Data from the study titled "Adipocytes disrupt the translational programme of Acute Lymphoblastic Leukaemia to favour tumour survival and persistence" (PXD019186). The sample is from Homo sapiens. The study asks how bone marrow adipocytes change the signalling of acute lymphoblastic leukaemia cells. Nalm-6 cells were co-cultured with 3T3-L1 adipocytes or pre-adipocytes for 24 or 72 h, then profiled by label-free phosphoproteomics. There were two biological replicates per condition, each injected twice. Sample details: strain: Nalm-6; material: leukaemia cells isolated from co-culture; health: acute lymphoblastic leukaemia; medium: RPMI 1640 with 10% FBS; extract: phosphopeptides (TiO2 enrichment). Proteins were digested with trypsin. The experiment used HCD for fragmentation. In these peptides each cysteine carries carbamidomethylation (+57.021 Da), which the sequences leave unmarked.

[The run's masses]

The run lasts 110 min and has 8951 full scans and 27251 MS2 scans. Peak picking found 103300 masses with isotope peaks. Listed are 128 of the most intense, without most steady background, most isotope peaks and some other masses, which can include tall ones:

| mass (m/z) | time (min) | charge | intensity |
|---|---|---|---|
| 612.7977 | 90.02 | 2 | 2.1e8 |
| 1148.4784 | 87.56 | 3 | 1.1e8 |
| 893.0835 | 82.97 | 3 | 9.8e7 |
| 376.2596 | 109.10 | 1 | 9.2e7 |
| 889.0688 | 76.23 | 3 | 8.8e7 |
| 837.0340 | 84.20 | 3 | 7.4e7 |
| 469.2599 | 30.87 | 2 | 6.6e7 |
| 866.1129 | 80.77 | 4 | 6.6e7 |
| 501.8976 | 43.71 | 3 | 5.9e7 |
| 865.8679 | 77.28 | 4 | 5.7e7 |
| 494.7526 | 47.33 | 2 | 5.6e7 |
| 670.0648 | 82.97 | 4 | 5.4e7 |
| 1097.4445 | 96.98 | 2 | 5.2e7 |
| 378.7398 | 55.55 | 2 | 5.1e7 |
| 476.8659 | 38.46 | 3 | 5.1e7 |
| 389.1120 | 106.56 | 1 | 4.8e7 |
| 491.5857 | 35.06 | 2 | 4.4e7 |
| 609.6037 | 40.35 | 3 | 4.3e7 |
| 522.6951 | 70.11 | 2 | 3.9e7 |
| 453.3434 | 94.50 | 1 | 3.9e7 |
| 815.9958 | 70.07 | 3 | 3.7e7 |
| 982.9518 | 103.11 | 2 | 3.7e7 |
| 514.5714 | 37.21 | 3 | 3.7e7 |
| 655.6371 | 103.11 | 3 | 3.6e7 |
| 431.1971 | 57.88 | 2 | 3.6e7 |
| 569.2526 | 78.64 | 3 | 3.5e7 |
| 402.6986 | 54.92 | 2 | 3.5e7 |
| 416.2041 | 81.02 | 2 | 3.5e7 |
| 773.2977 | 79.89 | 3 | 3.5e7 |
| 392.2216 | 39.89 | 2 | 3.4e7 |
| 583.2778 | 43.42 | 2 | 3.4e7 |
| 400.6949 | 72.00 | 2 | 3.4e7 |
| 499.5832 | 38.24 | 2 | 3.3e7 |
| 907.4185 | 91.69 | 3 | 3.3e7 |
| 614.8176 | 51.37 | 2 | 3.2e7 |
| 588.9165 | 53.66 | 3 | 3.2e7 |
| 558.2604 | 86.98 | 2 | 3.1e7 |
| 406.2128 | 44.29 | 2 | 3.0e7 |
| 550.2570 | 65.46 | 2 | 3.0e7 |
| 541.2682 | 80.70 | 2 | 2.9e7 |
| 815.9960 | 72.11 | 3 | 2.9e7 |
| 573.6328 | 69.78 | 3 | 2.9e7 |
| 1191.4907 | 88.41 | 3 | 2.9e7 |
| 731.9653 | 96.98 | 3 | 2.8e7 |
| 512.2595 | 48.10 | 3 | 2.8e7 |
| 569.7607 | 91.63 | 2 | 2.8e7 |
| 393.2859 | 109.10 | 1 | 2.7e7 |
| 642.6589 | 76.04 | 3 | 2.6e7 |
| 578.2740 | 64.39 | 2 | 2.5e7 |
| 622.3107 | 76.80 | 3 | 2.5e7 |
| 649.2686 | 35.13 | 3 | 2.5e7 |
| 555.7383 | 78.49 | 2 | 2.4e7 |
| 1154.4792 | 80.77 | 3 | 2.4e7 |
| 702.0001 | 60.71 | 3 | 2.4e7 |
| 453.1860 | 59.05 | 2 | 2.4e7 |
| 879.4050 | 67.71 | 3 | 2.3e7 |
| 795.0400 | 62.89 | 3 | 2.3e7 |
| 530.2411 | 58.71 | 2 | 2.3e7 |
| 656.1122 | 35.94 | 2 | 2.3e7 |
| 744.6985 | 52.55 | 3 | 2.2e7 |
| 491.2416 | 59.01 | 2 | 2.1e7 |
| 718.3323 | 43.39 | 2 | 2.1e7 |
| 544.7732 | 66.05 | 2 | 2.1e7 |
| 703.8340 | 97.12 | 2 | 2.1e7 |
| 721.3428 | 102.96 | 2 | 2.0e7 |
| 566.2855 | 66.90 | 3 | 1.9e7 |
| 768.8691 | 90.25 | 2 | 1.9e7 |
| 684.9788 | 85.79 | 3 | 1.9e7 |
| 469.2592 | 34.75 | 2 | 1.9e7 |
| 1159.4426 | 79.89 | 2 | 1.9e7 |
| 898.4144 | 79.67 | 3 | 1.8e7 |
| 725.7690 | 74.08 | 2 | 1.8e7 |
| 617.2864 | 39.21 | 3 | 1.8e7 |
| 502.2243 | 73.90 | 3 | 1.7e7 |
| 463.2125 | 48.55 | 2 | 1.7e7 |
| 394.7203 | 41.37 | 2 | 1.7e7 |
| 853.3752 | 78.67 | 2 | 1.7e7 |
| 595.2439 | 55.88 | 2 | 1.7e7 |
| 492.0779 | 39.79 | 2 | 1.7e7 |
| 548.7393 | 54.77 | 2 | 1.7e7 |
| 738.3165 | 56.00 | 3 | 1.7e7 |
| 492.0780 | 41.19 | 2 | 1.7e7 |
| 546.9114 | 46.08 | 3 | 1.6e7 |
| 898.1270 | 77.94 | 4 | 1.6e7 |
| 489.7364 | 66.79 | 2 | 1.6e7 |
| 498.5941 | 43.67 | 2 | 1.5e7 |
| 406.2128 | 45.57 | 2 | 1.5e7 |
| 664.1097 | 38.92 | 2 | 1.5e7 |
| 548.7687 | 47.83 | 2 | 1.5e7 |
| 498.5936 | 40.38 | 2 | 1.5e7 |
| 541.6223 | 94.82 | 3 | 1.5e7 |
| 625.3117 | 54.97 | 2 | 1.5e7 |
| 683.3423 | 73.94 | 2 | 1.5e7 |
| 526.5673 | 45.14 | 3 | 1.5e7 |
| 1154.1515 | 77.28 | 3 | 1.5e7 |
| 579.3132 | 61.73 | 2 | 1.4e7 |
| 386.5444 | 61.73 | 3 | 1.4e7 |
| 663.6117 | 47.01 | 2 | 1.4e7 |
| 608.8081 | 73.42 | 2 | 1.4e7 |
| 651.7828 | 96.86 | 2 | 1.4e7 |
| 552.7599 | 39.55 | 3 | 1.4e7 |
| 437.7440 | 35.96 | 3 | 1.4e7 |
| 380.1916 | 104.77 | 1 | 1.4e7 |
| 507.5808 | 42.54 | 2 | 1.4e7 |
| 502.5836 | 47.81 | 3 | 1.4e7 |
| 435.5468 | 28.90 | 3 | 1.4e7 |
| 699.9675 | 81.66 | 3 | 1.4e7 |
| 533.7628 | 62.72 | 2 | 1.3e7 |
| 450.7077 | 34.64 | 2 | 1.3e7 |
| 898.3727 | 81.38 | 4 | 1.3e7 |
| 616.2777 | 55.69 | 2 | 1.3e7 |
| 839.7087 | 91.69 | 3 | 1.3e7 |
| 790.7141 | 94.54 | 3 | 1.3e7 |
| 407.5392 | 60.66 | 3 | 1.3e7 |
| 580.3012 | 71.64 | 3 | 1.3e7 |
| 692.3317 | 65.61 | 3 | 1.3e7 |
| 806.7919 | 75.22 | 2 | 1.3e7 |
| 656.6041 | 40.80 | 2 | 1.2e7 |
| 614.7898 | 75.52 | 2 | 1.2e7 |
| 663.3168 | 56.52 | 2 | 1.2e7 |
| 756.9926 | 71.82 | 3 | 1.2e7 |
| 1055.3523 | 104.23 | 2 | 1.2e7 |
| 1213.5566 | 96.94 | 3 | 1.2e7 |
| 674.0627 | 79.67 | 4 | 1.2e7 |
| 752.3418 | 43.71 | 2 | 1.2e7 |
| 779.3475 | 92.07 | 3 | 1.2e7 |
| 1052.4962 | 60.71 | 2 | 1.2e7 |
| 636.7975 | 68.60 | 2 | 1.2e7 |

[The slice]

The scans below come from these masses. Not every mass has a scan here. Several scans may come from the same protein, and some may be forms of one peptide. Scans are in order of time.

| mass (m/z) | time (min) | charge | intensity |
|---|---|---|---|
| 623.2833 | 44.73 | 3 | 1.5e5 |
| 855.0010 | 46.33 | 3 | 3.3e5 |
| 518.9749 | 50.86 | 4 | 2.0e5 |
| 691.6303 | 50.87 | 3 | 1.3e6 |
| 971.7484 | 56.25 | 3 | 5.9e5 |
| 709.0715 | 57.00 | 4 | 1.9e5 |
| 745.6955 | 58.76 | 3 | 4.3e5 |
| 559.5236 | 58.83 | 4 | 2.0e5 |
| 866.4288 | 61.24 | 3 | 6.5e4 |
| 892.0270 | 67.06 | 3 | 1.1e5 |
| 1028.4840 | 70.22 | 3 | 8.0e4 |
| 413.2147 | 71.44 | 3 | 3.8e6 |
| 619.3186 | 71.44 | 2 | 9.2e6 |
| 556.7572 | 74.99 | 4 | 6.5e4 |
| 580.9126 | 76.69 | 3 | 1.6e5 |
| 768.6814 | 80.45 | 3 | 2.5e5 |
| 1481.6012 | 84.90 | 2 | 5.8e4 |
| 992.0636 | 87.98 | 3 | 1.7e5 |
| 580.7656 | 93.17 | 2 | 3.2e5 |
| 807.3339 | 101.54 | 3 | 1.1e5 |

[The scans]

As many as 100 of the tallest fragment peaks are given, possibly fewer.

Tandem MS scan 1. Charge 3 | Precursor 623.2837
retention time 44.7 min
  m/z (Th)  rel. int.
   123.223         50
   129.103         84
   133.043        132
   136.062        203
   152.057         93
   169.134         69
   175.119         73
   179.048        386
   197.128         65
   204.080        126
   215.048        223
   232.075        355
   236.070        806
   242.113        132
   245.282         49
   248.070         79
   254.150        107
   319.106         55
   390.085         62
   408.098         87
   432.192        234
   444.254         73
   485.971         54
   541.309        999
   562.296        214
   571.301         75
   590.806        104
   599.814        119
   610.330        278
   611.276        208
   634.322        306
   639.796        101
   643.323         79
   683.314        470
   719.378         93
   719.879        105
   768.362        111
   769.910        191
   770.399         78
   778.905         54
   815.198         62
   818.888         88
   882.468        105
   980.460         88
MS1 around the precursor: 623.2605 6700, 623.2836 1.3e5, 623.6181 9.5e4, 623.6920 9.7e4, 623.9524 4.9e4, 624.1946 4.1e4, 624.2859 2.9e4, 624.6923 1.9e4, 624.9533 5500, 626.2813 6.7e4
Peak identities: C(cam) immonium = 133.04 | y1 = 175.12 | a2 = 204.08 | b2 = 232.08 | int. SGP = 242.11 | int. CTG = 319.11 | int. CTGL = 432.19 | y4 = 444.25 | y5 = 541.31 | y12-H3PO4++ = 562.30 | y13-H3PO4++ = 590.81 | y6-H3PO4 = 610.33 | y12++ = 611.28 | y14-H3PO4++ = 634.32 | y13++ = 639.80 | y14++ = 683.31 | y16-H3PO4++ = 719.38 | y16-H3PO4++ isotope = 719.88 | y16++ = 768.36 | y17-H3PO4++ = 769.91 | y17++ = 818.89 | y9-H3PO4 = 882.47 | y9 = 980.46
First choice: ACTGLSGPGSGSKS(ph)PPATR (95%)
Protein: Protein capicua homolog (CIC, Q96RK0)

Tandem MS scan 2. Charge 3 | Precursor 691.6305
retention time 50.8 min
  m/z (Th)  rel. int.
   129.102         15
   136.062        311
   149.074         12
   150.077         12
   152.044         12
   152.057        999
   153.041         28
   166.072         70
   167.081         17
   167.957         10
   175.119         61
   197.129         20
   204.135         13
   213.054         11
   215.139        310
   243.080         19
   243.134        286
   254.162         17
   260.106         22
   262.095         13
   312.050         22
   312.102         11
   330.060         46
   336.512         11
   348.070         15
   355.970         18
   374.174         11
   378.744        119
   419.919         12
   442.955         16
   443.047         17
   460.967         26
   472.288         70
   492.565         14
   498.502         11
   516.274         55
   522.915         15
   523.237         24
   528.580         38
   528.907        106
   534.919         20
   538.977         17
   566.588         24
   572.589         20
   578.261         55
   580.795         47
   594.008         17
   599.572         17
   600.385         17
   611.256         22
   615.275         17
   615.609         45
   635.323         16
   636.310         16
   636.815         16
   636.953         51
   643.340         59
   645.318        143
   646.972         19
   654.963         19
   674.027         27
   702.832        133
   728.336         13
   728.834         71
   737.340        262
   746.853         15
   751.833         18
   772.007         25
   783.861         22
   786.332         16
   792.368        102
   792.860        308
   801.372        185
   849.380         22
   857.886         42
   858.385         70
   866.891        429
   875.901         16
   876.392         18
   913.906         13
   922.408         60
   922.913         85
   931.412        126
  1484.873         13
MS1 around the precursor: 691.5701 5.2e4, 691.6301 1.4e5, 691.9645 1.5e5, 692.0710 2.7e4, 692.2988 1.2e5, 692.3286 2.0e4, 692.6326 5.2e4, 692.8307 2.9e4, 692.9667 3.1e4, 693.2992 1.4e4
Peak identities: y1 = 175.12 | a2 = 215.14 | b2 = 243.13 | int. MQ = 260.11 | b3 = 374.17 | y6++ = 378.74 | y4 = 472.29 | y8++ = 516.27 | y9++ = 580.80 | y5 = 600.39 | y10-H2O++ = 636.31 | y10-H2O++ isotope = 636.82 | y10++ = 645.32 | y11++ = 702.83 | y12-H3PO4++ = 737.34 | y12++ = 786.33 | y13-H3PO4++ = 801.37 | y14-H3PO4++ = 866.89 | y15-H3PO4++ = 931.41
First choice: LEMQS(ph)DEECDRKPLSR (99%)
Protein: Zinc finger protein Helios (IKZF2, Q9UKS7)

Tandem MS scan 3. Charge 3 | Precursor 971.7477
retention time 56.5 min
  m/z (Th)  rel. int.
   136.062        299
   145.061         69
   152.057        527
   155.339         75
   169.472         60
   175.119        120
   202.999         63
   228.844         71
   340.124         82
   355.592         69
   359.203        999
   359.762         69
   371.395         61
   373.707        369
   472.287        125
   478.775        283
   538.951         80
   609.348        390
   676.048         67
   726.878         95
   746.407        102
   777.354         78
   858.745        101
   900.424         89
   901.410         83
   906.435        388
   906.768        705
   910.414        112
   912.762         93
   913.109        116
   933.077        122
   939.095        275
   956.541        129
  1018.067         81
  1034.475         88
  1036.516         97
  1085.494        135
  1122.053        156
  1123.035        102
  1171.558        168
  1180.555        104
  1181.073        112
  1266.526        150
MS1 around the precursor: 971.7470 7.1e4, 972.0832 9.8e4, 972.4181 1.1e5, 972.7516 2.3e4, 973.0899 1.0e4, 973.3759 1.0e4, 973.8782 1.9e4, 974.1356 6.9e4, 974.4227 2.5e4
Peak identities: b2 = 145.06 | y1 = 175.12 | y3 = 359.20 | y6++ = 373.71 | y4 = 472.29 | y8++ = 478.78 | y5 = 609.35 | y13-NH3++ = 726.88 | y6 = 746.41 | y15++ = 900.42 | precursor-H3PO4+++ = 939.10 | y8 = 956.54 | y19-NH3++ = 1085.49
First choice: SGSGS(ph)VGN(deam)GSSRY(ph)SPSQNSPIHHIPSR (60%) / none of these (40%)
Protein: Bcl-2-associated transcription factor 1 (BCLAF1, Q9NYF8), if the peptide is right

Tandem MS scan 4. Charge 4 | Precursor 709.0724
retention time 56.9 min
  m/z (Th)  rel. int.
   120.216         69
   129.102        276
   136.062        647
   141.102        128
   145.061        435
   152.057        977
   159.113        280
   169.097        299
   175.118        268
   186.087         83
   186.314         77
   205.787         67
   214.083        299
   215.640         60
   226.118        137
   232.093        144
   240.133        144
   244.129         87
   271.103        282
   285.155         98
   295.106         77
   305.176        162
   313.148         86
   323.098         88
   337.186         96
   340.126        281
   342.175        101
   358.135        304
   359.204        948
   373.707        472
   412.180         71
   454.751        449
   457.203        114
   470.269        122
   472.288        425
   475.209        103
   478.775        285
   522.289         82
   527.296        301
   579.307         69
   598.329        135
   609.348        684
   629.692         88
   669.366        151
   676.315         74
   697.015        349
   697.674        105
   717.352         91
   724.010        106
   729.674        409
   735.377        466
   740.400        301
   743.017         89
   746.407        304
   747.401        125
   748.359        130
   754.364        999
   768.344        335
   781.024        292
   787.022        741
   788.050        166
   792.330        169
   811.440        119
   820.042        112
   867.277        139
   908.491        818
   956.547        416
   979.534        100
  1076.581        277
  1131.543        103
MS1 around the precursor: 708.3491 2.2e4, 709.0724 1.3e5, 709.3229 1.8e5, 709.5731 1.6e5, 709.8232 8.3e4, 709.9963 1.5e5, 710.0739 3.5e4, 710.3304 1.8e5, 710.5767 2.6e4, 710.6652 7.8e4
Peak identities: b2 = 145.06 | y1 = 175.12 | b3-H2O = 214.08 | int. GSV-H2O = 226.12 | b3 = 232.09 | int. GSV = 244.13 | b4-H2O = 271.10 | y5++ = 305.18 | int. PSQ = 313.15 | y3-NH3 = 342.18 | b5-H2O = 358.14 | y3 = 359.20 | y6++ = 373.71 | b6-H2O = 457.20 | y4 = 472.29 | b6 = 475.21 | y8++ = 478.78 | y9++ = 522.29 | y10++ = 579.31 | y5 = 609.35 | y19+++ = 729.67 | y13++ = 735.38 | y6 = 746.41 | y21+++ = 787.02 | y22+++ = 820.04 | y8 = 956.55
First choice: SGSGSVGN(deam)GS(ph)SRYSPSQNSPIHHIPSR (75%) / SGSGSVGNGSSRYS(ph)PSQNSPIHHIPSR isolated at M+1 (10%) / none of these (15%)
Protein: Bcl-2-associated transcription factor 1 (BCLAF1, Q9NYF8), if the peptide is right

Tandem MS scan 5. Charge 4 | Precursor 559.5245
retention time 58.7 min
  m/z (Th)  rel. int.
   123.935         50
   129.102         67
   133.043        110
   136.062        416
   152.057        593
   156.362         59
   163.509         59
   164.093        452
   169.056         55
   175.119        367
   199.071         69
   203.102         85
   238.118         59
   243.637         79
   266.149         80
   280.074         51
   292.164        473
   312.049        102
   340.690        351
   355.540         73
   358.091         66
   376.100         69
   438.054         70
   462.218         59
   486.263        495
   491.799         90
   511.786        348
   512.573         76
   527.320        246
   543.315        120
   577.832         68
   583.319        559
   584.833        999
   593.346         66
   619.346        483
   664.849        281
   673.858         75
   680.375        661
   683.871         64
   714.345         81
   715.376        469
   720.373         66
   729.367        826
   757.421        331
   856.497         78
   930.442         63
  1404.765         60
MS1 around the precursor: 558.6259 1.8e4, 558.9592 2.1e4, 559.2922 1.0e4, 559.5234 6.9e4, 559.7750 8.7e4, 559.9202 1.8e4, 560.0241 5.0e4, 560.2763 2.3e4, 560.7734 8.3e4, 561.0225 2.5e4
Peak identities: C(cam) immonium = 133.04 | y1 = 175.12 | y4++ = 243.64 | y5++ = 292.16 | y6++ = 340.69 | y4 = 486.26 | b9-H3PO4++ = 491.80 | b10-H3PO4++ = 527.32 | y5 = 583.32 | b11-H3PO4++ = 584.83 | b12-H3PO4++ = 664.85 | y6 = 680.38 | b13-H3PO4++ = 729.37
First choice: T(ph)PPRRPVPVADCEPPPVDR (90%)
Protein: GRB2-associated-binding protein 1 (GAB1, Q13480)

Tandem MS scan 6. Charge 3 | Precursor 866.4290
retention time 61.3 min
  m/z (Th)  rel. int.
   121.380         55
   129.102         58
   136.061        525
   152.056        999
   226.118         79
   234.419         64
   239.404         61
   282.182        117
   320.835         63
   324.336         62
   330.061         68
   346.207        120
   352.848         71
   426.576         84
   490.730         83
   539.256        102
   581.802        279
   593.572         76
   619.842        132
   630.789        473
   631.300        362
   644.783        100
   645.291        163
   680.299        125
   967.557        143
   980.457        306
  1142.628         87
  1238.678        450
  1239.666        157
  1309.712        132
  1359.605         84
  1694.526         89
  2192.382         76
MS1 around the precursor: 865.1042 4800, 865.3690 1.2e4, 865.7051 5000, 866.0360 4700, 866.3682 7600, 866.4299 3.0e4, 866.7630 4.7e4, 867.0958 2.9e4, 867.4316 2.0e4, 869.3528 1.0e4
Peak identities: y1-H2O = 129.10 | int. PIA = 282.18 | y3 = 346.21 | b9-H3PO4++ = 490.73 | b10-H3PO4++ = 539.26 | y12++ = 619.84 | b11++ = 644.78 | b12++ = 680.30 | y9 = 967.56 | b9-H3PO4 = 980.46 | y12 = 1238.68 | y13 = 1309.71 | b12 = 1359.61
First choice: TDSQSVRHS(ph)PIAPSSPSPQVLAQK (35%) / T(ph)DSQSVRHSPIAPSSPSPQVLAQK (25%) / TDS(ph)QSVRHSPIAPSSPSPQVLAQK (15%) / TDSQS(ph)VRHSPIAPSSPSPQVLAQK (10%)
Protein: Inner centromere protein (INCENP, Q9NQS7)

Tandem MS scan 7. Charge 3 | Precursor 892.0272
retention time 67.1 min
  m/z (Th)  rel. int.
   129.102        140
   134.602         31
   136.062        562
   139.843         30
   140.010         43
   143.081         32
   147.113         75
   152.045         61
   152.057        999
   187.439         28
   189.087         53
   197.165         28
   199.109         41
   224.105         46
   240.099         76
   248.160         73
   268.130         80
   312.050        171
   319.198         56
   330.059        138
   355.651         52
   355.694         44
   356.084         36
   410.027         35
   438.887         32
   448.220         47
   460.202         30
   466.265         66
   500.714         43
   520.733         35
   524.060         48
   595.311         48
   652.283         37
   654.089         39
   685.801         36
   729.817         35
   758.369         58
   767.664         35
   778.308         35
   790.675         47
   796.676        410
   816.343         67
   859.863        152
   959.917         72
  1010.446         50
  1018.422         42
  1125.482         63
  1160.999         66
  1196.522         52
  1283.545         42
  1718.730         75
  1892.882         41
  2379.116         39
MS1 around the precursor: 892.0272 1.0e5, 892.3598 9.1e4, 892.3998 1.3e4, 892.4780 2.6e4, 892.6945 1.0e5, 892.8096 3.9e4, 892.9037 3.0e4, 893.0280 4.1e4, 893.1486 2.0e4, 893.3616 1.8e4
Peak identities: y1-H2O = 129.10 | y1 = 147.11 | b2 = 189.09 | y2 = 248.16 | y3 = 319.20 | b3 = 356.08 | y7++ = 448.22 | y4 = 466.27 | y5 = 595.31 | y12++ = 685.80 | y6 = 758.37 | y15++ = 816.34 | y16++ = 859.86 | y18++ = 959.92 | y8 = 1010.45 | y9 = 1125.48 | y10 = 1196.52 | y11 = 1283.55 | y16 = 1718.73
First choice: STS(ph)PTSDSISSSSSSADDHYEFATK (90%)
Protein: Forkhead box protein N3 (FOXN3, O00409)

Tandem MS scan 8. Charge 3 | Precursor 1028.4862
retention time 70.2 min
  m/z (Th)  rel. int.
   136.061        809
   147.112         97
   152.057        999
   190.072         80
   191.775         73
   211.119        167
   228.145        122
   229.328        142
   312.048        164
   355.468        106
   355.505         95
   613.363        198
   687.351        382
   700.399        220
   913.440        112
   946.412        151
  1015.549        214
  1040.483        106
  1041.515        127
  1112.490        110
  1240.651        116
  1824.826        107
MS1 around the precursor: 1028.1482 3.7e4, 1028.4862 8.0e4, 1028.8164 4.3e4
Peak identities: y1 = 147.11 | b2-NH3 = 211.12 | b2 = 228.15 | y6 = 613.36 | b6 = 687.35 | y7 = 700.40 | b8 = 913.44 | y10 = 1015.55 | b9 = 1041.52 | y13-H3PO4 = 1240.65
First choice: ARPSQFPEQSSSAQQNGS(ph)VSDISPVQAAK isolated at M+2 (40%) / ARPSQFPEQSS(ph)SAQQNGSVSDISPVQAAK isolated at M+2 (15%) / ARPSQFPEQS(ph)SSAQQNGSVSDISPVQAAK isolated at M+2 (15%) / ARPSQFPEQSSS(ph)AQQNGSVSDISPVQAAK isolated at M+2 (15%) / none of these (15%)
Protein: Kinesin-like protein KIF2A (KIF2A, O00139)

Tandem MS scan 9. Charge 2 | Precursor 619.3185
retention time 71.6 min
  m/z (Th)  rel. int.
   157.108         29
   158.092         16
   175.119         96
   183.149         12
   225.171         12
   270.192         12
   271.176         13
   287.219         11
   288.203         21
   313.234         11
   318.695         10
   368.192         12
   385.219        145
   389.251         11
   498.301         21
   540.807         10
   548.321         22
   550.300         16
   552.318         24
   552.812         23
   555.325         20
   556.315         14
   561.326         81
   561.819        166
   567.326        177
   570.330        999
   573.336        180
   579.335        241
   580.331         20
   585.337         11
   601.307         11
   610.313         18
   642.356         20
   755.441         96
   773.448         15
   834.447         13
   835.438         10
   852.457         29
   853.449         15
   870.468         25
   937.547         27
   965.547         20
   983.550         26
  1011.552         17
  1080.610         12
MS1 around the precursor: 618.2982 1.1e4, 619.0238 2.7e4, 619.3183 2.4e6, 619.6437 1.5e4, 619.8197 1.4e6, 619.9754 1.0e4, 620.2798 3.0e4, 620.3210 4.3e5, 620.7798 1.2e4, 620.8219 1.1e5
Peak identities: y1-H2O = 157.11 | y1-NH3 = 158.09 | y1 = 175.12 | b2 = 270.19 | y2-NH3 = 271.18 | y2 = 288.20 | b3-NH3 = 368.19 | b3 = 385.22 | y3 = 389.25 | b4 = 498.30 | y5-H2O = 555.33 | b5-H3PO4 = 567.33 | precursor-H3PO4++ = 570.33 | y5 = 573.34 | precursor-H2O++ = 610.31 | y6-H3PO4 = 642.36 | y7-H3PO4 = 755.44 | b8-H3PO4 = 852.46 | y8-H3PO4 = 870.47 | b9-H3PO4 = 965.55 | y9-H3PO4 = 983.55
First choice: RIDIS(ph)PSTLR (98%)
Protein: Bcl-2-associated transcription factor 1 (BCLAF1, Q9NYF8)

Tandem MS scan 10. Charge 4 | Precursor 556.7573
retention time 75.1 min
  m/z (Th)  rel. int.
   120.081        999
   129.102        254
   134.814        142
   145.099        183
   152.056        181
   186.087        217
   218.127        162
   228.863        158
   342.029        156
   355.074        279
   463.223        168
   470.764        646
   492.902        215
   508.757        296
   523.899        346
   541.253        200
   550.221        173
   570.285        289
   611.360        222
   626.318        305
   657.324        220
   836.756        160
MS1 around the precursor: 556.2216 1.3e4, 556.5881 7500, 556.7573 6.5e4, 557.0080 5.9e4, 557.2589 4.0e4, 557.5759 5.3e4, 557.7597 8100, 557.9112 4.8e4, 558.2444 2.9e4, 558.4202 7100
Peak identities: y8++ = 470.76 | b6 = 570.29 | y5 = 611.36 | b7 = 657.32
First choice: KPTDGASSS(ph)NCVTDISHLVR (25%) / KPTDGASS(ph)SNCVTDISHLVR (15%) / KPTDGAS(ph)SSNCVTDISHLVR (10%) / none of these (50%)
Protein: Nuclear autoantigenic sperm protein (NASP, P49321), if the peptide is right

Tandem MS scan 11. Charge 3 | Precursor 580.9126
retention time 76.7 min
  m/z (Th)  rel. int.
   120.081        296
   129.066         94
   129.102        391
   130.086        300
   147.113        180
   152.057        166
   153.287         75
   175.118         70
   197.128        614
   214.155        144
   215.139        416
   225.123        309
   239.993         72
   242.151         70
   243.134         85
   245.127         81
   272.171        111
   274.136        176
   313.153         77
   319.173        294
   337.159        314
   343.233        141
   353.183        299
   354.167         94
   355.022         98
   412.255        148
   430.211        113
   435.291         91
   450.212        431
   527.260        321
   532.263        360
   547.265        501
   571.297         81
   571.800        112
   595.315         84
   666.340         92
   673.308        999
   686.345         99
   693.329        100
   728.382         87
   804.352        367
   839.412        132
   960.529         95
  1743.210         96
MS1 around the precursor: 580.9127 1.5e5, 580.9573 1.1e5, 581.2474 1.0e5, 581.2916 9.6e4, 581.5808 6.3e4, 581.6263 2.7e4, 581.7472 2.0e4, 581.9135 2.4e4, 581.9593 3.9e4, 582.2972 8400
Peak identities: F immonium = 120.08 | y1 = 175.12 | b2 = 245.13 | y5++ = 274.14 | int. PSQ = 313.15 | y3 = 319.17 | y7-H3PO4++ = 337.16 | b4 = 430.21 | y4 = 450.21 | b5 = 527.26 | y5 = 547.27 | y7-H3PO4 = 673.31 | b7-H2O = 693.33 | y8-H3PO4 = 804.35 | b8 = 839.41
First choice: FPQGPPSQMGS(ph)PMGSR (99%)
Protein: Paraspeckle component 1 (PSPC1, Q8WXF1)

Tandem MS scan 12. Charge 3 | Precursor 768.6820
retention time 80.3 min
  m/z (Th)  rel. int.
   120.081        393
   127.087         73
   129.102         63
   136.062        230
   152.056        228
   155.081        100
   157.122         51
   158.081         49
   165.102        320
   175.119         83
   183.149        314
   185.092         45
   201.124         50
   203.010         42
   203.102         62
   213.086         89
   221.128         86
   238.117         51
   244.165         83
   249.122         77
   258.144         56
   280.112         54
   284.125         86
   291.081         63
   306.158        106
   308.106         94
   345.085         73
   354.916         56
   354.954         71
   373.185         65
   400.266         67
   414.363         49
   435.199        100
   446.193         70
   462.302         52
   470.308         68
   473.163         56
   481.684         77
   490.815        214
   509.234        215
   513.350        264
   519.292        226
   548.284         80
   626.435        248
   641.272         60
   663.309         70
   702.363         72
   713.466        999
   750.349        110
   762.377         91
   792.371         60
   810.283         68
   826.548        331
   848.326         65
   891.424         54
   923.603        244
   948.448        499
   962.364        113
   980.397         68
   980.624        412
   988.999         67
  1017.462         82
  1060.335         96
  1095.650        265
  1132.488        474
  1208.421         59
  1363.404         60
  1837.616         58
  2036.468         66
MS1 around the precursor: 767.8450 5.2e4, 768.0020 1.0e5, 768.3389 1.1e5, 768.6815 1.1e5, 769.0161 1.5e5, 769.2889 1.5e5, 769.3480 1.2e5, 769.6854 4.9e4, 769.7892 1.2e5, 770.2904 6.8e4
Peak identities: y1-H2O = 129.10 | a2 = 203.10 | b2-H2O = 213.09 | y2 = 244.17 | b3-H2O = 284.13 | y3 = 400.27 | y8++ = 462.30 | int. SLIR = 470.31 | y9++ = 490.82 | y4 = 513.35 | y5 = 626.44 | y6 = 713.47 | y7 = 826.55 | y8 = 923.60 | y9 = 980.62 | b9-H2O = 1060.34 | y10 = 1095.65
First choice: ETADS(ph)HENNMDGPISLIRPK (55%) / ET(ph)ADSHENNMDGPISLIRPK (35%)
Protein: Zinc finger protein Helios (IKZF2, Q9UKS7)

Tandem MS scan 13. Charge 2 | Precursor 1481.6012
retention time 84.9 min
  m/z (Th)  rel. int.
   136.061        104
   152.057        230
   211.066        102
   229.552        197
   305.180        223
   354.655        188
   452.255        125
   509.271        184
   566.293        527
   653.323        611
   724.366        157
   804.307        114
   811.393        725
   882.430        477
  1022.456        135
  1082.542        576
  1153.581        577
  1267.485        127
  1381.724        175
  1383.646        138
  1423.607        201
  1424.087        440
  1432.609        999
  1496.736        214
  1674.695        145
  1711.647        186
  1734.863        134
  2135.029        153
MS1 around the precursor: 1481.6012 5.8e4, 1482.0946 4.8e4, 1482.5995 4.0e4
Peak identities: y3 = 305.18 | y4 = 452.26 | y5 = 509.27 | y6 = 566.29 | y7 = 653.32 | y8 = 724.37 | b8 = 804.31 | y9 = 811.39 | y10 = 882.43 | y12 = 1082.54 | y13 = 1153.58 | y28++ = 1424.09 | precursor-H3PO4++ = 1432.61 | y16 = 1496.74 | b16-H3PO4 = 1711.65
First choice: DSQDASAEQS(ph)DHDDEVASLASASGGFGTK (70%) / DS(ph)QDASAEQSDHDDEVASLASASGGFGTK (15%) / DSQDAS(ph)AEQSDHDDEVASLASASGGFGTK (10%)
Protein: Enhancer of mRNA-decapping protein 4 (EDC4, Q6P2E9)

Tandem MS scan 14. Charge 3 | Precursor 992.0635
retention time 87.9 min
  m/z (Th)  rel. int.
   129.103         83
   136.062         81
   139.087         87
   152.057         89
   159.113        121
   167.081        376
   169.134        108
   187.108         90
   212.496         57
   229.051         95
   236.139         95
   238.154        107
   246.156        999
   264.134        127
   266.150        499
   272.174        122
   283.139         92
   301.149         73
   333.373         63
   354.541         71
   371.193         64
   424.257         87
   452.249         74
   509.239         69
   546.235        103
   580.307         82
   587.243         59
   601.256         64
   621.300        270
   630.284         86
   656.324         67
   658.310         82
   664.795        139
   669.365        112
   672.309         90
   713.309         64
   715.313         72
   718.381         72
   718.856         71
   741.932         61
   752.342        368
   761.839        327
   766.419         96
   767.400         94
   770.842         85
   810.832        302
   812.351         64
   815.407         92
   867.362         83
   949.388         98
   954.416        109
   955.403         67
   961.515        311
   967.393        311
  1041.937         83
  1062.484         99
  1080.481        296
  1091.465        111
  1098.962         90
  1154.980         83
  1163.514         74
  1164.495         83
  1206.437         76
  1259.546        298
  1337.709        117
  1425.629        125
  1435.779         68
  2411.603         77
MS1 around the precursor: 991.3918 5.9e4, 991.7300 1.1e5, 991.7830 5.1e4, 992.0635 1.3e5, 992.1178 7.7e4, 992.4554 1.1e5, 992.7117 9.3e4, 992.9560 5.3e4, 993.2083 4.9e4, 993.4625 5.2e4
Peak identities: a2 = 159.11 | b2 = 187.11 | y2 = 246.16 | b5-H3PO4 = 452.25 | y9++ = 546.24 | b6-H3PO4 = 580.31 | y5 = 621.30 | y11++ = 630.28 | y12-H3PO4++ = 664.80 | y13-H3PO4++ = 713.31 | y6 = 752.34 | y14-H3PO4++ = 761.84 | y14++ = 810.83 | y15-H3PO4++ = 812.35 | y7 = 867.36 | y8 = 954.42 | y17-H2O++ = 967.39 | y9 = 1091.47 | y20-H3PO4++ = 1098.96 | y11 = 1259.55 | y13-H3PO4 = 1425.63
First choice: SVS(ph)PVQDLDDDTPPS(ph)PAHSDMPYDAR isolated at M+2 (70%) / SVSPVQDLDDDT(ph)PPS(ph)PAHSDMPYDAR isolated at M+2 (25%)
Protein: Forkhead box protein N3 (FOXN3, O00409)

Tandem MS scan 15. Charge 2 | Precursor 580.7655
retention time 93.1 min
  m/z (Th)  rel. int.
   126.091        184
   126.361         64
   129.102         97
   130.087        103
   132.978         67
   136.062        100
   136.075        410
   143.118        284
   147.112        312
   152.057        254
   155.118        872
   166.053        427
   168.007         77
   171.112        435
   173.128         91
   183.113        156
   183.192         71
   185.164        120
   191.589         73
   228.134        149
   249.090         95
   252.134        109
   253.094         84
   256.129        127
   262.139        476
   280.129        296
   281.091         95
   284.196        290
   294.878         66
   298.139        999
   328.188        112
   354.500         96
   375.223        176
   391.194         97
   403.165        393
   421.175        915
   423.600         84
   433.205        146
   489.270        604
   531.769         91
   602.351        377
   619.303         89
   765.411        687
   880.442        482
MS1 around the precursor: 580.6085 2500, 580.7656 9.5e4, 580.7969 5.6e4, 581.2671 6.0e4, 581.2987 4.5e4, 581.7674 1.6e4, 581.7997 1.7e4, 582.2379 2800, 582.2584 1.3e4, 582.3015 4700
Peak identities: y1-H2O = 129.10 | y1-NH3 = 130.09 | Y immonium = 136.08 | y1 = 147.11 | b2-H3PO4 = 183.11 | int. LN = 228.13 | a2 = 253.09 | y2 = 262.14 | b2 = 281.09 | b3-H3PO4 = 298.14 | y3 = 375.22 | y4 = 489.27 | precursor-H3PO4++ = 531.77 | y5 = 602.35 | y6 = 765.41 | y7 = 880.44
First choice: S(ph)LDYLNLDK (99%)
Protein: Macrophage immunometabolism regulator (MACIR, Q96GV9)

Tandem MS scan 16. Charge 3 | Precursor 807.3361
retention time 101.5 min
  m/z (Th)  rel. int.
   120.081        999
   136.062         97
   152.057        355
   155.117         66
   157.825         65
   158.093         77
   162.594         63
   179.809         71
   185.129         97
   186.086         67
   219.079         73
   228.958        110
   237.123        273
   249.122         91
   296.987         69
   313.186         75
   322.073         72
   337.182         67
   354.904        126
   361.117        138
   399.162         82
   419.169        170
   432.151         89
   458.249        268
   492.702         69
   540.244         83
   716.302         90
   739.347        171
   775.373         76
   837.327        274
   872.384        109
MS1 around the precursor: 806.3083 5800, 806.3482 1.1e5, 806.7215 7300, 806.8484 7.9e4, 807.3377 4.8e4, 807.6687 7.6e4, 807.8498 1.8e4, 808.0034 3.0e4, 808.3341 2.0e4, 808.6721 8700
Peak identities: F immonium = 120.08 | y1-NH3 = 158.09 | b2 = 185.13 | b3 = 313.19 | y6++ = 419.17 | y3 = 458.25 | y7++ = 492.70 | b7-NH3 = 716.30 | y6-H3PO4 = 739.35 | y6 = 837.33 | y15-H3PO4++ = 872.38
First choice: IAQVS(ph)PGPRDS(ph)PAFPDS(ph)PWR (85%) / none of these (15%)
Protein: Inner centromere protein (INCENP, Q9NQS7)

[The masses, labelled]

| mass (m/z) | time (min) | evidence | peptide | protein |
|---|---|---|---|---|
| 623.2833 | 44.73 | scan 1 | ACTGLSGPGSGSKS(ph)PPATR | CIC |
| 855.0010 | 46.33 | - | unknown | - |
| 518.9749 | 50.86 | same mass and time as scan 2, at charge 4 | LEMQS(ph)DEECDRKPLSR | IKZF2 |
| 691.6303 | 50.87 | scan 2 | LEMQS(ph)DEECDRKPLSR | IKZF2 |
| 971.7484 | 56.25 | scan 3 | SGSGS(ph)VGN(deam)GSSRY(ph)SPSQNSPIHHIPSR (uncertain) | BCLAF1, if the peptide is right |
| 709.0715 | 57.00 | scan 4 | SGSGSVGN(deam)GS(ph)SRYSPSQNSPIHHIPSR (uncertain) | BCLAF1, if the peptide is right |
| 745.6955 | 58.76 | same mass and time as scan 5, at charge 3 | T(ph)PPRRPVPVADCEPPPVDR | GAB1 |
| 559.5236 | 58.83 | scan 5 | T(ph)PPRRPVPVADCEPPPVDR | GAB1 |
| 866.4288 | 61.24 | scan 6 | TDSQSVRHS(ph)PIAPSSPSPQVLAQK (site uncertain) | INCENP |
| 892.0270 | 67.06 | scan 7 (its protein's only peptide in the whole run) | STS(ph)PTSDSISSSSSSADDHYEFATK | FOXN3 (rests on one peptide) |
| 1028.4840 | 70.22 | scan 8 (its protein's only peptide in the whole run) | ARPSQFPEQSSSAQQNGS(ph)VSDISPVQAAK isolated at M+2 (site uncertain) | KIF2A (rests on one peptide) |
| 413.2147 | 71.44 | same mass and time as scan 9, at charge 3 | RIDIS(ph)PSTLR | BCLAF1 |
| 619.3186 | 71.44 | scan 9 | RIDIS(ph)PSTLR | BCLAF1 |
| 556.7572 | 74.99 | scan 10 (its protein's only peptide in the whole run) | KPTDGASSS(ph)NCVTDISHLVR (only a guess) | NASP, if the peptide is right (rests on one peptide) |
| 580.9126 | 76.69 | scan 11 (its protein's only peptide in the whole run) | FPQGPPSQMGS(ph)PMGSR | PSPC1 (rests on one peptide) |
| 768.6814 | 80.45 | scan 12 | ETADS(ph)HENNMDGPISLIRPK (site uncertain) | IKZF2 |
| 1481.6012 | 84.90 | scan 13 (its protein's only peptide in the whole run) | DSQDASAEQS(ph)DHDDEVASLASASGGFGTK (site uncertain) | EDC4 (rests on one peptide) |
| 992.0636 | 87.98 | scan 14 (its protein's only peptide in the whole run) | SVS(ph)PVQDLDDDTPPS(ph)PAHSDMPYDAR isolated at M+2 (site uncertain) | FOXN3 (rests on one peptide) |
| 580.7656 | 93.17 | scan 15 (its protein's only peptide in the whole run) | S(ph)LDYLNLDK | MACIR (rests on one peptide) |
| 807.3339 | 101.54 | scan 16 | IAQVS(ph)PGPRDS(ph)PAFPDS(ph)PWR | INCENP |

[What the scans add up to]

- Scans 2 and 12: 2 peptides of Zinc finger protein Helios (IKZF2, Q9UKS7). These scans cover residues 52-67 and 371-390 of its 526 residues.
- Scans 6 and 16: 2 peptides of Inner centromere protein (INCENP, Q9NQS7). These scans cover residues 259-278 and 298-321 of its 918 residues.
- Scans 7 and 14: 2 peptides of Forkhead box protein N3 (FOXN3, O00409). These scans cover residues 83-108 and 347-371 of its 490 residues.